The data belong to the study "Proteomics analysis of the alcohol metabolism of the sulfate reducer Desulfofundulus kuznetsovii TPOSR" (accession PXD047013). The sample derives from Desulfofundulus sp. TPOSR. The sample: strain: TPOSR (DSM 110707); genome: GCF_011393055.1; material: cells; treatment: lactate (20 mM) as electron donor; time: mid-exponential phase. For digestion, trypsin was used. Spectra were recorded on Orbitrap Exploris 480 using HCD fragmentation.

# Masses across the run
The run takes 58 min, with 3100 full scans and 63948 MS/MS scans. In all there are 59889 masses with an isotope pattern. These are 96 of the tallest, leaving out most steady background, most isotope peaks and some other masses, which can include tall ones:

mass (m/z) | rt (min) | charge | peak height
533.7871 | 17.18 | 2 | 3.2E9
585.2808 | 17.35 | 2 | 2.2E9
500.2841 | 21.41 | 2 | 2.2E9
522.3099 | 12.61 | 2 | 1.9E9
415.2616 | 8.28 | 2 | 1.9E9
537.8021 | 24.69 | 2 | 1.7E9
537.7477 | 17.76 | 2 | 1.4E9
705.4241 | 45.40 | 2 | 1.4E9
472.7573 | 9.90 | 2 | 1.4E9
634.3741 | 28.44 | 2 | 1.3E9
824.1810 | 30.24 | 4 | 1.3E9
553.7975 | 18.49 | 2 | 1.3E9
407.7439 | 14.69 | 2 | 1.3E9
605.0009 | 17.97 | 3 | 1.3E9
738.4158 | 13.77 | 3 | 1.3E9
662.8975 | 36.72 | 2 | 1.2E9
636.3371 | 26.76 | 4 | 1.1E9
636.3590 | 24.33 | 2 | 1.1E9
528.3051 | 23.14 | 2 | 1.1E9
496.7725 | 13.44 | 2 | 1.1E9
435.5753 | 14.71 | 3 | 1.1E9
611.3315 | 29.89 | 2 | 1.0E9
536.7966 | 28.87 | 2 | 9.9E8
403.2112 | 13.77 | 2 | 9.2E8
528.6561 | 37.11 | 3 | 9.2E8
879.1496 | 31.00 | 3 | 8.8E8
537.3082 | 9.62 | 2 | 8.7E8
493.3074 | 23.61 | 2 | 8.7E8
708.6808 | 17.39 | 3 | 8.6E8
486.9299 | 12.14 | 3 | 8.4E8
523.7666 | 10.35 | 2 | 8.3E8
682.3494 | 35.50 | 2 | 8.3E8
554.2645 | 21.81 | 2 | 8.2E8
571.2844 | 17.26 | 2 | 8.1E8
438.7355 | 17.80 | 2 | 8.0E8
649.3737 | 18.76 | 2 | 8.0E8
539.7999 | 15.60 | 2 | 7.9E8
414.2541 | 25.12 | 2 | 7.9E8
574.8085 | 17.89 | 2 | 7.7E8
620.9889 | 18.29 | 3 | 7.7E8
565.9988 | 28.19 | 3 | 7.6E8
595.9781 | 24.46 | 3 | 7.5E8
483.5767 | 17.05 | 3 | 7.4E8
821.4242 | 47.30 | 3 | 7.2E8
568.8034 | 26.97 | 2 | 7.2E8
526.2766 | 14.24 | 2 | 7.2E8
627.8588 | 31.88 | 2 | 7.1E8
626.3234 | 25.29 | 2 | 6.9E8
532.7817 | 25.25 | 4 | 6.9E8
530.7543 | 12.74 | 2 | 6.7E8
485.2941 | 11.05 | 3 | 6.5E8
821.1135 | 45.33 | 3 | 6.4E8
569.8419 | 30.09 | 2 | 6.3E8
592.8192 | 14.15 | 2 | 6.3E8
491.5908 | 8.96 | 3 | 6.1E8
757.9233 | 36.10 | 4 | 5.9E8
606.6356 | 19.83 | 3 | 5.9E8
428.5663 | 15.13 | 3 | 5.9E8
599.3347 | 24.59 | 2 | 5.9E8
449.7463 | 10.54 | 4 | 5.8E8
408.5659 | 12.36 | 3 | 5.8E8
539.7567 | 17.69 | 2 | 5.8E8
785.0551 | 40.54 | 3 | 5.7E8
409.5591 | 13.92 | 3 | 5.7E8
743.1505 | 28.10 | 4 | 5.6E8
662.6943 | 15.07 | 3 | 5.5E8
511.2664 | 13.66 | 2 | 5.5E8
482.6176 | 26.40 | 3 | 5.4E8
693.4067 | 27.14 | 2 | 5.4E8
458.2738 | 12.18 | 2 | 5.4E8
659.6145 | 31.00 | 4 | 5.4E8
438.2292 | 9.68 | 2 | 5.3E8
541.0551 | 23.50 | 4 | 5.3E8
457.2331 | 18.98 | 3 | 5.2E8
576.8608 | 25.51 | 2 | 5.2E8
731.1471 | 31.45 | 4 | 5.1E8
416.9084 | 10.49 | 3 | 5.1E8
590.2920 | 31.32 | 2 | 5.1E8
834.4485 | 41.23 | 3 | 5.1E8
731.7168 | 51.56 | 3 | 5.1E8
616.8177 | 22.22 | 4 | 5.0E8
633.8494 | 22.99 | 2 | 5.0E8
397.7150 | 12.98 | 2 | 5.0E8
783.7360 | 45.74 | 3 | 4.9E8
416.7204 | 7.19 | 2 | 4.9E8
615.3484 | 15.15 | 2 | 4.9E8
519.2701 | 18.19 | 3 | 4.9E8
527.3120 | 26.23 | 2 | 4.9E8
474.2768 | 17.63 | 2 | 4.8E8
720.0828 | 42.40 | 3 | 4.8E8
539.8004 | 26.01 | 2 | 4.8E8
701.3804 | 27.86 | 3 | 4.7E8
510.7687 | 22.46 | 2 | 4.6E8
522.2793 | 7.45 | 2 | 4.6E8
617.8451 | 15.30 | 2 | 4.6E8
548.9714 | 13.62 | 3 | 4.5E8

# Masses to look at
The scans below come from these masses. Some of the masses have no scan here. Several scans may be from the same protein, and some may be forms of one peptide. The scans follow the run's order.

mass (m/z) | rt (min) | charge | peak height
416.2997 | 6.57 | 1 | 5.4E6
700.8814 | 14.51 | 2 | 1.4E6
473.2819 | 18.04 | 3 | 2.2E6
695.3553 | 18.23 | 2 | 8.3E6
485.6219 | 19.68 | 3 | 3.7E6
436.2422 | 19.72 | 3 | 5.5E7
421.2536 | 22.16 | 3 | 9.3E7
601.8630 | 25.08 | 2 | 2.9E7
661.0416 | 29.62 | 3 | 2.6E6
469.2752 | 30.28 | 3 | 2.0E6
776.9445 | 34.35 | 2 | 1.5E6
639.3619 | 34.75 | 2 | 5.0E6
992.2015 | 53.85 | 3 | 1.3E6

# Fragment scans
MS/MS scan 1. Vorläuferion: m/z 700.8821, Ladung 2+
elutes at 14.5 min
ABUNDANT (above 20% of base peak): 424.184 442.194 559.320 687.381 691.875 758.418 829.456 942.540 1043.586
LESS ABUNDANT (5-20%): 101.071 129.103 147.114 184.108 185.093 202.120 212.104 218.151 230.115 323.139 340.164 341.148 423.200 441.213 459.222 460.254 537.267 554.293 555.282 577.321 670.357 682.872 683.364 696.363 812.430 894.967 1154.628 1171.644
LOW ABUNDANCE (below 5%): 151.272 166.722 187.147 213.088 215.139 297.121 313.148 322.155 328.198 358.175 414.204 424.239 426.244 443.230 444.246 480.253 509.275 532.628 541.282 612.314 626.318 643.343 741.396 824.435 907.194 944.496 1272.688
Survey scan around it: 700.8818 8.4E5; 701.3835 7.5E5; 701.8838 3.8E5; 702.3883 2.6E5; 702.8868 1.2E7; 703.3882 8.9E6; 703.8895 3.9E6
Peaks accounted for: y1 147.114, y2 218.151, y4 460.254, y5 559.320, y6 687.381, y7 758.418, y8 829.456, y9 942.540, y10 1043.586, y11 1171.644, y12 1272.688, b2 230.115, b3 358.175, b4 459.222, b6 643.343, y1-H2O 129.103, y3-H2O 328.198, y4-NH3 443.230, y6-NH3 670.357, y7-NH3 741.396, y8-NH3 812.430, y11-NH3 1154.628, y11-H2O²⁺ 577.321, b2-H2O 212.104, b2-NH3 213.088, b3-H2O 340.164, b3-NH3 341.148, b4-H2O 441.213, b4-NH3 442.194, b5-H2O 554.293, b5-NH3 555.282, b6-NH3 626.318, b7-H2O 696.363, b8-H2O 824.435, a1 101.071, a2 202.120, precursor-H2O²⁺ 691.875, int TL-CO 187.147, int TL 215.139, int TQTL 444.246
Possible identities:
  QTQTLAAQVNQAK (confidence 99%)
From: Uncharacterized conserved protein YlxW, UPF0749 family (SAMN02745219_00642, A0A1M6CE50, Desulfofundulus thermosubterraneus)

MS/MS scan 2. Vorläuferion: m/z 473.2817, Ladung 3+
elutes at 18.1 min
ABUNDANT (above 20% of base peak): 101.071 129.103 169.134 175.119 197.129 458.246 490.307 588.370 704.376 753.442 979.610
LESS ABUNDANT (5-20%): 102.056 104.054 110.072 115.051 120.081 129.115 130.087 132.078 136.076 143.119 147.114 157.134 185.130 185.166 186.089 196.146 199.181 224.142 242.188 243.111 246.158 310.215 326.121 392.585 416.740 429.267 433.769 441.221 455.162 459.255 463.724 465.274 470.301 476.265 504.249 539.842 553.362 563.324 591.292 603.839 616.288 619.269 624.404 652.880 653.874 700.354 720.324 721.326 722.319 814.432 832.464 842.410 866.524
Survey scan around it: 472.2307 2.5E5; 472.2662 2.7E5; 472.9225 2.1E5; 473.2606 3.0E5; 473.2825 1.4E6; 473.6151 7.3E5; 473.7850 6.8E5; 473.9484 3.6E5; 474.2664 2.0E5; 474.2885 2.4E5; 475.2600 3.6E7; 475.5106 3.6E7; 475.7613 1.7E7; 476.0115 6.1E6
Peaks accounted for: y1 175.119, y4 553.362, y5 624.404, y6 753.442, y7 866.524, y7²⁺ 433.769, y8 979.610, y8²⁺ 490.307, y9²⁺ 539.842, y10²⁺ 588.370, y10³⁺ 392.585, b2 115.051, b3 243.111, int PVL 310.215, imm Q 101.071, imm E 102.056, imm H 110.072, imm R 129.115
Possible identities:
  GGQPVLLEAHLKR (confidence 99%)
From: Aminodeoxychorismate lyase (GFC01_14910, A0A6N7IVP0, Desulfofundulus thermobenzoicus)

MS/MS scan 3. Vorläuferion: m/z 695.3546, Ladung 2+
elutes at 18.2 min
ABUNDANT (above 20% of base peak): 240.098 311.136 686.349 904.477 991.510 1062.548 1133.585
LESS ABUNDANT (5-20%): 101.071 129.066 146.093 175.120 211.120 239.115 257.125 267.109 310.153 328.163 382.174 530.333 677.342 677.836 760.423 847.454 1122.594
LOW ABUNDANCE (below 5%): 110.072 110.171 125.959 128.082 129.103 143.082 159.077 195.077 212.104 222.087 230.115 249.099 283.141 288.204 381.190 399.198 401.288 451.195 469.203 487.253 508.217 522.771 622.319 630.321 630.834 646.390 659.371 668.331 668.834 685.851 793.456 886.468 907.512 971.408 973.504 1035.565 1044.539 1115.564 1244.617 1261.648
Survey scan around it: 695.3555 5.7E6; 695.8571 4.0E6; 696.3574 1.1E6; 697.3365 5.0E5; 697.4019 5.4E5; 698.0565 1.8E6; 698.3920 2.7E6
Peaks accounted for: y1 175.120, y2 288.204, y3 401.288, y4 530.333, y5 659.371, y6 760.423, y7 847.454, y8 904.477, y9 991.510, y10 1062.548, y11 1133.585, y12 1261.648, b2 257.125, b3 328.163, b4 399.198, y8-H2O 886.468, y9-H2O 973.504, y9-H2O²⁺ 487.253, y10-H2O 1044.539, y10-H2O²⁺ 522.771, y11-H2O 1115.564, y12-NH3 1244.617, y12-H2O²⁺ 622.319, b2-H2O 239.115, b2-NH3 240.098, b3-H2O 310.153, b3-NH3 311.136, b4-H2O 381.190, b4-NH3 382.174, b5-NH3 469.203, b10-H2O 971.408, a1 101.071, precursor-H2O²⁺ 686.349, int AA 143.082, int AS 159.077, int AAS-H2O 212.104, int AAS 230.115
Possible identities:
  QQAASGSTEELLR (confidence 99%)
From: Holliday junction branch migration complex subunit RuvA (ruvA, A0A1M6H725, Desulfofundulus thermosubterraneus)
Probably mixed in: EHSQNFSGTLIR, 2+, precursor 694.85. Ions: b2 267.109, y6 646.390, y7 793.456, y9 1035.565, y10 1122.594

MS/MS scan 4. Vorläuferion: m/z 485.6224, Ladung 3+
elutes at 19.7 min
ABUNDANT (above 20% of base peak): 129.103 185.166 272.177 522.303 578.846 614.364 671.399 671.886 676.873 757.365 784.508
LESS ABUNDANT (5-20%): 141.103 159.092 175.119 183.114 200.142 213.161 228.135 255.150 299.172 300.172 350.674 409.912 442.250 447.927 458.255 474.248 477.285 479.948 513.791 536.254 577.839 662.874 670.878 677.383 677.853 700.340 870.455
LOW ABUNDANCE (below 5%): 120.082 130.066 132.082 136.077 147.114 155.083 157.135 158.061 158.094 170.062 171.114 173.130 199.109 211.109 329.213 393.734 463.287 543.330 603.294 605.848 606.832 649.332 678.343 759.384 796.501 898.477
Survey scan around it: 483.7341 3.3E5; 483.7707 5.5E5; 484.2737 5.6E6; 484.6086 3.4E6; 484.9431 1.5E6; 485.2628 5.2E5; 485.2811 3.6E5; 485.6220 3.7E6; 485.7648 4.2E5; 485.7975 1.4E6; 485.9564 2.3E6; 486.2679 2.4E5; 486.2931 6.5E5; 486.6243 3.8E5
Peaks accounted for: y1 175.119, y5²⁺ 329.213, y6²⁺ 393.734, y7²⁺ 458.255, y8²⁺ 522.303, y9²⁺ 578.846, y10²⁺ 614.364, y10³⁺ 409.912, y11³⁺ 447.927, b2 228.135, b3 299.172, y1-NH3 158.094, y7-NH3 898.477, y8-NH3²⁺ 513.791, y10-NH3²⁺ 605.848, y11-NH3²⁺ 662.874, b2-NH3 211.109, a2 200.142, precursor-NH3³⁺ 479.948
Possible identities:
  LNALKEELNRVR (confidence 99%)
From: Uncharacterized conserved protein YlxW, UPF0749 family (SAMN02745219_00642, A0A1M6CE50, Desulfofundulus thermosubterraneus)

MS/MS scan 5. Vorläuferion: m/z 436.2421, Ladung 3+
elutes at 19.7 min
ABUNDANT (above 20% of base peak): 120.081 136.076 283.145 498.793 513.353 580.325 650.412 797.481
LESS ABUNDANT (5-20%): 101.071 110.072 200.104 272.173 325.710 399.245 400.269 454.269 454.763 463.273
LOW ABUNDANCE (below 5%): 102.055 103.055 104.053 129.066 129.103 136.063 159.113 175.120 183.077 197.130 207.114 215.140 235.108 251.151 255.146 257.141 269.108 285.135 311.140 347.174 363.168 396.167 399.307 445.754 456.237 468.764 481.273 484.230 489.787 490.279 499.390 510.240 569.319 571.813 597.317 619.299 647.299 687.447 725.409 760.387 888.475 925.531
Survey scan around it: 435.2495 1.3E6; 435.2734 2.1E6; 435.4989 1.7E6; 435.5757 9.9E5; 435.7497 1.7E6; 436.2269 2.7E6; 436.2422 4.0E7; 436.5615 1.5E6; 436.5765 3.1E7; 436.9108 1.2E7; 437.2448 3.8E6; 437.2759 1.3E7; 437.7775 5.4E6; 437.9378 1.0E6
Peaks accounted for: y1 175.120, y2 272.173, y3 400.269, y4 513.353, y5 650.412, y5²⁺ 325.710, y6 797.481, y6²⁺ 399.245, y7²⁺ 463.273, y8²⁺ 498.793, y9²⁺ 580.325, b2 311.140, b4 510.240, y2-NH3 255.146, y7-NH3²⁺ 454.763, y8-NH3²⁺ 490.279, y9-NH3²⁺ 571.813, a2 283.145, int AQ 200.104, int YA-CO 207.114, int YA 235.108, int HL 251.151, int FH-CO 257.141, int FH 285.135, int AQF 347.174, int YAQ 363.168, int AQFH 484.230, imm Q 101.071, imm H 110.072, imm F 120.081, imm Y 136.076
Possible identities:
  FYAQFHLKPR (confidence 99%)
From: NADH-quinone oxidoreductase subunit E (SAMN02745219_03255, A0A1M6LVU2, Desulfofundulus thermosubterraneus)

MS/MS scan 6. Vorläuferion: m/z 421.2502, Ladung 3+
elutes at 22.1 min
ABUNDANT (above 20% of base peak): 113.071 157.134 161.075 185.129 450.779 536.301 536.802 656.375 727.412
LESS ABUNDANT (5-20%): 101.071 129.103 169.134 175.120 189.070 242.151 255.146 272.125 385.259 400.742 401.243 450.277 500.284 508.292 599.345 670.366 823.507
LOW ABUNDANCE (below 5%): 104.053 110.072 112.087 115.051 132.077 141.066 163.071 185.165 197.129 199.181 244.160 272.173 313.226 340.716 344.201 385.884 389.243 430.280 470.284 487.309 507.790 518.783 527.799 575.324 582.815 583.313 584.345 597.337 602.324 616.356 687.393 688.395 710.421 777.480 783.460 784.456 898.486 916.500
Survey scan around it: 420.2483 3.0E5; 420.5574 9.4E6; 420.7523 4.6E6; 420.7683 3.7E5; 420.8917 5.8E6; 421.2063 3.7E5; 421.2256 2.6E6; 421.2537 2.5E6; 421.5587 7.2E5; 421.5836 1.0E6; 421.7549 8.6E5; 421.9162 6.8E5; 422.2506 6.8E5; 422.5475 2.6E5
Compared with scan 2, the neutral mass is about 156.09 Da lighter. Shared peaks include scan 2's b2. Shifted by that mass: that scan's y6 to 597.337 (y5 here), y7 to 710.421 (y6 here), y8 to 823.507 (y7 here).
Peaks accounted for: y5 597.337, y6 710.421, y7 823.507, b2 115.051, y1-H2O 129.103, imm Q 101.071, imm H 110.072
Possible identities:
  GGQPVLLEAHLK (confidence 90%)
From: Aminodeoxychorismate lyase (GFC01_14910, A0A6N7IVP0, Desulfofundulus thermobenzoicus)
Probably mixed in: IAGVDLPR, 2+, precursor 420.75. Ions: y1 175.120, b2 185.129, b3 242.151, y2 272.173, y3 385.259, y4 500.284, y6 656.375, y7 727.412

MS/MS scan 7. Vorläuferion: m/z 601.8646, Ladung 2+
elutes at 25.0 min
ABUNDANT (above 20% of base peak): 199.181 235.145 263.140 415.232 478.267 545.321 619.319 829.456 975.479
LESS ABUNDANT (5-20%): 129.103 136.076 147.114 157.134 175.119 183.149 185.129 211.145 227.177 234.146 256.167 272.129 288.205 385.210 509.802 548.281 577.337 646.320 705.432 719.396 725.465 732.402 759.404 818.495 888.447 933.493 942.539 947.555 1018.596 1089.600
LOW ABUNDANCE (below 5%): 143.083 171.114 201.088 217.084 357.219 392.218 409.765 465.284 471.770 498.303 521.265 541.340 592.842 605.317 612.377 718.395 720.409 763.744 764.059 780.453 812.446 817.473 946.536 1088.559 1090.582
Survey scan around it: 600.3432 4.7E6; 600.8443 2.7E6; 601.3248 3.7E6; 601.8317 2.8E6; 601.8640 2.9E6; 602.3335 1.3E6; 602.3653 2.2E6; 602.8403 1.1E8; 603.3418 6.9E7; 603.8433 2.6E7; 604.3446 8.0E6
Peaks accounted for: y1 147.114, y2 234.146, y4 478.267, y5 577.337, y6 705.432, y7²⁺ 409.765, y8 947.555, y9 1018.596, y9²⁺ 509.802, y10²⁺ 545.321, b2 185.129, b3 256.167, b4 385.210, b7 725.465, y1-H2O 129.103, y8-H2O²⁺ 465.284, a2 157.134
Possible identities:
  IAAELKVPFSK (confidence 99%)
From: NADH-quinone oxidoreductase subunit E (SAMN02745219_03255, A0A1M6LVU2, Desulfofundulus thermosubterraneus)
Probably mixed in: VYIPLASTANR, 2+, precursor 602.84. Ions: y1 175.119, b2 263.140, y5 548.281, y6 619.319, y7 732.402, y8 829.456, y9 942.539

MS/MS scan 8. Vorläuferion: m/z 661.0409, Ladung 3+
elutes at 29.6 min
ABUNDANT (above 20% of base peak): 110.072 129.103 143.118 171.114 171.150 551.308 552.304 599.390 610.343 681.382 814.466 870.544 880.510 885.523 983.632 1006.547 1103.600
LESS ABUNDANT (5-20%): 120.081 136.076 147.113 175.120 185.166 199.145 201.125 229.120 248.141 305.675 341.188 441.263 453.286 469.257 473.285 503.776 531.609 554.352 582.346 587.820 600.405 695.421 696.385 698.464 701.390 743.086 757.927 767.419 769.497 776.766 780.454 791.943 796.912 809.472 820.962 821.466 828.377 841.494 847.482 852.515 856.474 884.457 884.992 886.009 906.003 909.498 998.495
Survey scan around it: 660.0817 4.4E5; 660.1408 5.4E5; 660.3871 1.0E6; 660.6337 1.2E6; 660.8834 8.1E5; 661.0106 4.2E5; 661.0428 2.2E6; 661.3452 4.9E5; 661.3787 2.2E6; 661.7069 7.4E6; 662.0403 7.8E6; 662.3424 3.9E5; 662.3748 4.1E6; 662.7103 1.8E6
Peaks accounted for: y1 147.113, y6 599.390, y7 698.464, y8 769.497, y9 870.544, y10 983.632, y15²⁺ 791.943, y16²⁺ 856.474, y17²⁺ 906.003, b2 171.114, y1-H2O 129.103, b18-NH3²⁺ 909.498, a2 143.118, int PGIGK 453.286
Possible identities:
  AVVEENENILTAVPGIGKK (confidence 99%)
From: Holliday junction branch migration complex subunit RuvA (ruvA, A0A1M6H725, Desulfofundulus thermosubterraneus)
Probably mixed in: LAFHLLNAPPEVAHNLAR, 3+, precursor 661.71. Ions: y1 175.120, b4 469.257, y4 473.285, b5 582.346, y5 610.343, y6 681.382, y7 780.454, b7 809.472, b8 880.510, y9 1006.547, y10 1103.600

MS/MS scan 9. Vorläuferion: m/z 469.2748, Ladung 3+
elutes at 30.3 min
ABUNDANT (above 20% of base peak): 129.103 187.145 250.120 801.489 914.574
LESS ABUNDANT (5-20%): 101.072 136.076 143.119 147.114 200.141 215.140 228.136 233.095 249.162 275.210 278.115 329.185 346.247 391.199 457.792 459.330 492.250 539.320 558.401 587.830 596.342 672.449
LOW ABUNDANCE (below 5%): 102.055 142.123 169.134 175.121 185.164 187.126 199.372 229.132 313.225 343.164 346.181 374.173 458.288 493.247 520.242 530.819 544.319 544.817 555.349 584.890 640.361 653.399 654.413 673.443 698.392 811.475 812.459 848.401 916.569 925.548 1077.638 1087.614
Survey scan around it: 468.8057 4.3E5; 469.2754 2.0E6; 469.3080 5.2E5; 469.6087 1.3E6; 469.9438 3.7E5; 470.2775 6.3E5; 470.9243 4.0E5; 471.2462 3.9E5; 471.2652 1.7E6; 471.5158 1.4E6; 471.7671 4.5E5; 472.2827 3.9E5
Peaks accounted for: y1 147.114, y2 275.210, y3 346.247, y4 459.330, y5 558.401, y6 672.449, y7 801.489, y8 914.574, y8²⁺ 457.792, y9 1077.638, y9²⁺ 539.320, y10²⁺ 596.342, b2 215.140, b3 329.185, b4 492.250, y1-H2O 129.103, y10-NH3²⁺ 587.830, a2 187.145, int AK 200.141, int LN 228.136, int NY-CO 250.120, int NY 278.115, int LAK 313.225, int ENV 343.164, int LNY 391.199, int NYLE 520.242, imm E 102.055, imm Y 136.076
Possible identities:
  TLNYLENVLAKK (confidence 99%)
From: Aminodeoxychorismate lyase (GFC01_14910, A0A6N7IVP0, Desulfofundulus thermobenzoicus)

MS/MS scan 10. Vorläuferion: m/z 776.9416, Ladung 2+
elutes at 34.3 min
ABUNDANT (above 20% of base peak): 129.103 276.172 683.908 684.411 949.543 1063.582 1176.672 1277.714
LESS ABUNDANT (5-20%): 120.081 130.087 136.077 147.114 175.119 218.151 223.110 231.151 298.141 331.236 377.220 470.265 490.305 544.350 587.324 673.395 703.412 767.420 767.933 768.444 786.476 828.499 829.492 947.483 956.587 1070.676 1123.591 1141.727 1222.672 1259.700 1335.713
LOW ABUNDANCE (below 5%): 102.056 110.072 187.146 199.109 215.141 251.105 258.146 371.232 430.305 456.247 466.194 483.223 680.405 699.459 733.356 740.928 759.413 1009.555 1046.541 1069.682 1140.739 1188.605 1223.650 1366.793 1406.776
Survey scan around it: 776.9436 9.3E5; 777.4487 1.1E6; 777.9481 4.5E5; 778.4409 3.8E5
Peaks accounted for: y1 147.114, y2 218.151, y3 331.236, y4 430.305, y5 544.350, y6 673.395, y7 786.476, y8 949.543, y9 1063.582, y10 1176.672, y11 1277.714, y12²⁺ 703.412, b2 276.172, b3 377.220, b4 490.305, b6 767.420, b8 1009.555, b9 1123.591, b12 1406.776, y1-H2O 129.103, y1-NH3 130.087, y11-H2O 1259.700, b5-NH3 587.324, precursor-H2O²⁺ 767.933, int TL-CO 187.146, int TL 215.141, int LENV 456.247, imm E 102.056, imm F 120.081, imm Y 136.077
Possible identities:
  FKTLNYLENVLAK (confidence 99%)
From: Aminodeoxychorismate lyase (GFC01_14910, A0A6N7IVP0, Desulfofundulus thermobenzoicus)

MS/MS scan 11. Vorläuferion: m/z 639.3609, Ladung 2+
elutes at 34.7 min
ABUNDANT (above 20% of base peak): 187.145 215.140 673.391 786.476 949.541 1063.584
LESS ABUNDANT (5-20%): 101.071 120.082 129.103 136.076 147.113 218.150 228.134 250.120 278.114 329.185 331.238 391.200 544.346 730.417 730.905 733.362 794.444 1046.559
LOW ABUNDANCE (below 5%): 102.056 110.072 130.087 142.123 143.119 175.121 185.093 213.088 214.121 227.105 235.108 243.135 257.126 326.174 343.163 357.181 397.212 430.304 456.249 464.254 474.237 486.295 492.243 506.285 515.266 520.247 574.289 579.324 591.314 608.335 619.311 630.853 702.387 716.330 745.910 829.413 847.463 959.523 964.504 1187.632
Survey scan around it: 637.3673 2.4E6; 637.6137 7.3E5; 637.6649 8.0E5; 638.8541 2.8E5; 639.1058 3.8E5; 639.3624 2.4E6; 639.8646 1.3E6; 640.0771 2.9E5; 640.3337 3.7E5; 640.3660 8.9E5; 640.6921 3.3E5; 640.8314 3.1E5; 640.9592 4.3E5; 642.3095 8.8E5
Compared with scan 9, this peptide measures about 128.10 Da lighter. Shared peaks include scan 9's b2, b3, b4 and y1. Moved by the same mass: scan 9's y3 to 218.150 (y2 here), y4 to 331.238 (y3 here), y5 to 430.304 (y4 here), y6 to 544.346 (y5 here), y7 to 673.391 (y6 here).
Peaks accounted for: y1 147.113, y2 218.150, y3 331.238, y4 430.304, y5 544.346, y6 673.391, y7 786.476, y8 949.541, y9 1063.584, b2 215.140, b3 329.185, b4 492.243, y1-H2O 129.103, y1-NH3 130.087, y9-NH3 1046.559, b4-H2O 474.237, a2 187.145, a4 464.254, precursor-NH3²⁺ 630.853, int NV 214.121, int LN 228.134, int LE 243.135, int NY-CO 250.120, int NY 278.114, int ENV 343.163, int LEN 357.181, int LNY 391.200, int LENV 456.249, int NYLE 520.247, imm E 102.056, imm Y 136.076
Possible identities:
  TLNYLENVLAK (confidence 99%)
From: Aminodeoxychorismate lyase (GFC01_14910, A0A6N7IVP0, Desulfofundulus thermobenzoicus)

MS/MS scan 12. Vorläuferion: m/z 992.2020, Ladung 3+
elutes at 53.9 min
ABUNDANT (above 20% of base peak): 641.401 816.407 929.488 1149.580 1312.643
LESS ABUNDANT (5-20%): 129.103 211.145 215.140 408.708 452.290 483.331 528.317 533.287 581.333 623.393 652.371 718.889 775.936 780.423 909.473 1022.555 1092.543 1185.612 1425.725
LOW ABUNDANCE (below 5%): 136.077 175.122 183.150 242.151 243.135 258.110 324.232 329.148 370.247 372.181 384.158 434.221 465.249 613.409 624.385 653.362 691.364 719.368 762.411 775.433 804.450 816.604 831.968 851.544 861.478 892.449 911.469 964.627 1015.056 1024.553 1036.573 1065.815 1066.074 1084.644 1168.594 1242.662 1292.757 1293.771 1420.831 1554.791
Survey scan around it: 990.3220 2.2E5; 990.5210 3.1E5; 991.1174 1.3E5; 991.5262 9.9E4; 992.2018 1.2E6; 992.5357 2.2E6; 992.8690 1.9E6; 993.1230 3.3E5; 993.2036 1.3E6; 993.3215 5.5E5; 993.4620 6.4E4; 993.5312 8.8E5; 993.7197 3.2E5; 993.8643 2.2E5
Peaks accounted for: y1 175.122, y3 434.221, y4 533.287, y6 719.368, y7 816.407, y7²⁺ 408.708, y8 929.488, y8²⁺ 465.249, y9 1092.543, y10 1149.580, y11 1312.643, y12 1425.725, y13 1554.791, b6 528.317, b7 641.401, b9 851.544, b10 964.627, b13 1292.757, b14 1420.831, b15²⁺ 775.433, b16²⁺ 831.968, y8-H2O 911.469, b7-H2O 623.393, b7-NH3 624.385, b19-NH3²⁺ 1015.056, a7 613.409, int IP-CO 183.150, int IP 211.145, int EI-CO 215.140, int LQ 242.151, int EI 243.135, int QE 258.110, int LIP 324.232, int QEA 329.148, int KGAL 370.247, int YGY 384.158, int PLLQ 452.290, int PLLQE 581.333, int PLLQEA 652.371, imm Y 136.077, b15²⁺+i 775.936, b13+i 1293.771
Possible identities:
  GTKGALIPLLQEAQEIYGYLPGEVMQR (confidence 99%)
From: NADH-quinone oxidoreductase subunit E (SAMN02745219_03255, A0A1M6LVU2, Desulfofundulus thermosubterraneus)

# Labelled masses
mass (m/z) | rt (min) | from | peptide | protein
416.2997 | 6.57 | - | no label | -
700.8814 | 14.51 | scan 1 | QTQTLAAQVNQAK | Uncharacterized conserved protein YlxW, UPF0749 family (A0A1M6CE50)
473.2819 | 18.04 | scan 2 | GGQPVLLEAHLKR | Aminodeoxychorismate lyase (A0A6N7IVP0)
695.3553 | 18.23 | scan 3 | QQAASGSTEELLR | ruvA
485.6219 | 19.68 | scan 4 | LNALKEELNRVR | Uncharacterized conserved protein YlxW, UPF0749 family (A0A1M6CE50)
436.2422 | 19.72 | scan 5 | FYAQFHLKPR | NADH-quinone oxidoreductase subunit E (A0A1M6LVU2)
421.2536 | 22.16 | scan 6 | GGQPVLLEAHLK | Aminodeoxychorismate lyase (A0A6N7IVP0)
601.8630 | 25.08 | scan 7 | IAAELKVPFSK | NADH-quinone oxidoreductase subunit E (A0A1M6LVU2)
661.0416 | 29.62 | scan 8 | AVVEENENILTAVPGIGKK | ruvA
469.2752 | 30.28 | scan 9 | TLNYLENVLAKK | Aminodeoxychorismate lyase (A0A6N7IVP0)
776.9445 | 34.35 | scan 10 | FKTLNYLENVLAK | Aminodeoxychorismate lyase (A0A6N7IVP0)
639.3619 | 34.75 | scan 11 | TLNYLENVLAK | Aminodeoxychorismate lyase (A0A6N7IVP0)
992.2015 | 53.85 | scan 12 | GTKGALIPLLQEAQEIYGYLPGEVMQR | NADH-quinone oxidoreductase subunit E (A0A1M6LVU2)

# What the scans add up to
- Scans 1 and 4: 2 peptides of Uncharacterized conserved protein YlxW, UPF0749 family (SAMN02745219_00642, A0A1M6CE50, Desulfofundulus thermosubterraneus). These scans cover residues 44-56 and 82-93 of its 243 residues.
- Scans 2, 6, 9, 10 and 11: 5 peptides of Aminodeoxychorismate lyase (GFC01_14910, A0A6N7IVP0, Desulfofundulus thermobenzoicus). These scans cover residues 40-52 and 142-155 of its 276 residues.
- Scans 3 and 8: 2 peptides of Holliday junction branch migration complex subunit RuvA (ruvA, A0A1M6H725, Desulfofundulus thermosubterraneus). These scans cover residues 101-119 and 180-192 of its 204 residues.
- Scans 5, 7 and 12: 3 peptides of NADH-quinone oxidoreductase subunit E (SAMN02745219_03255, A0A1M6LVU2, Desulfofundulus thermosubterraneus). These scans cover residues 26-63 and 70-79 of its 161 residues.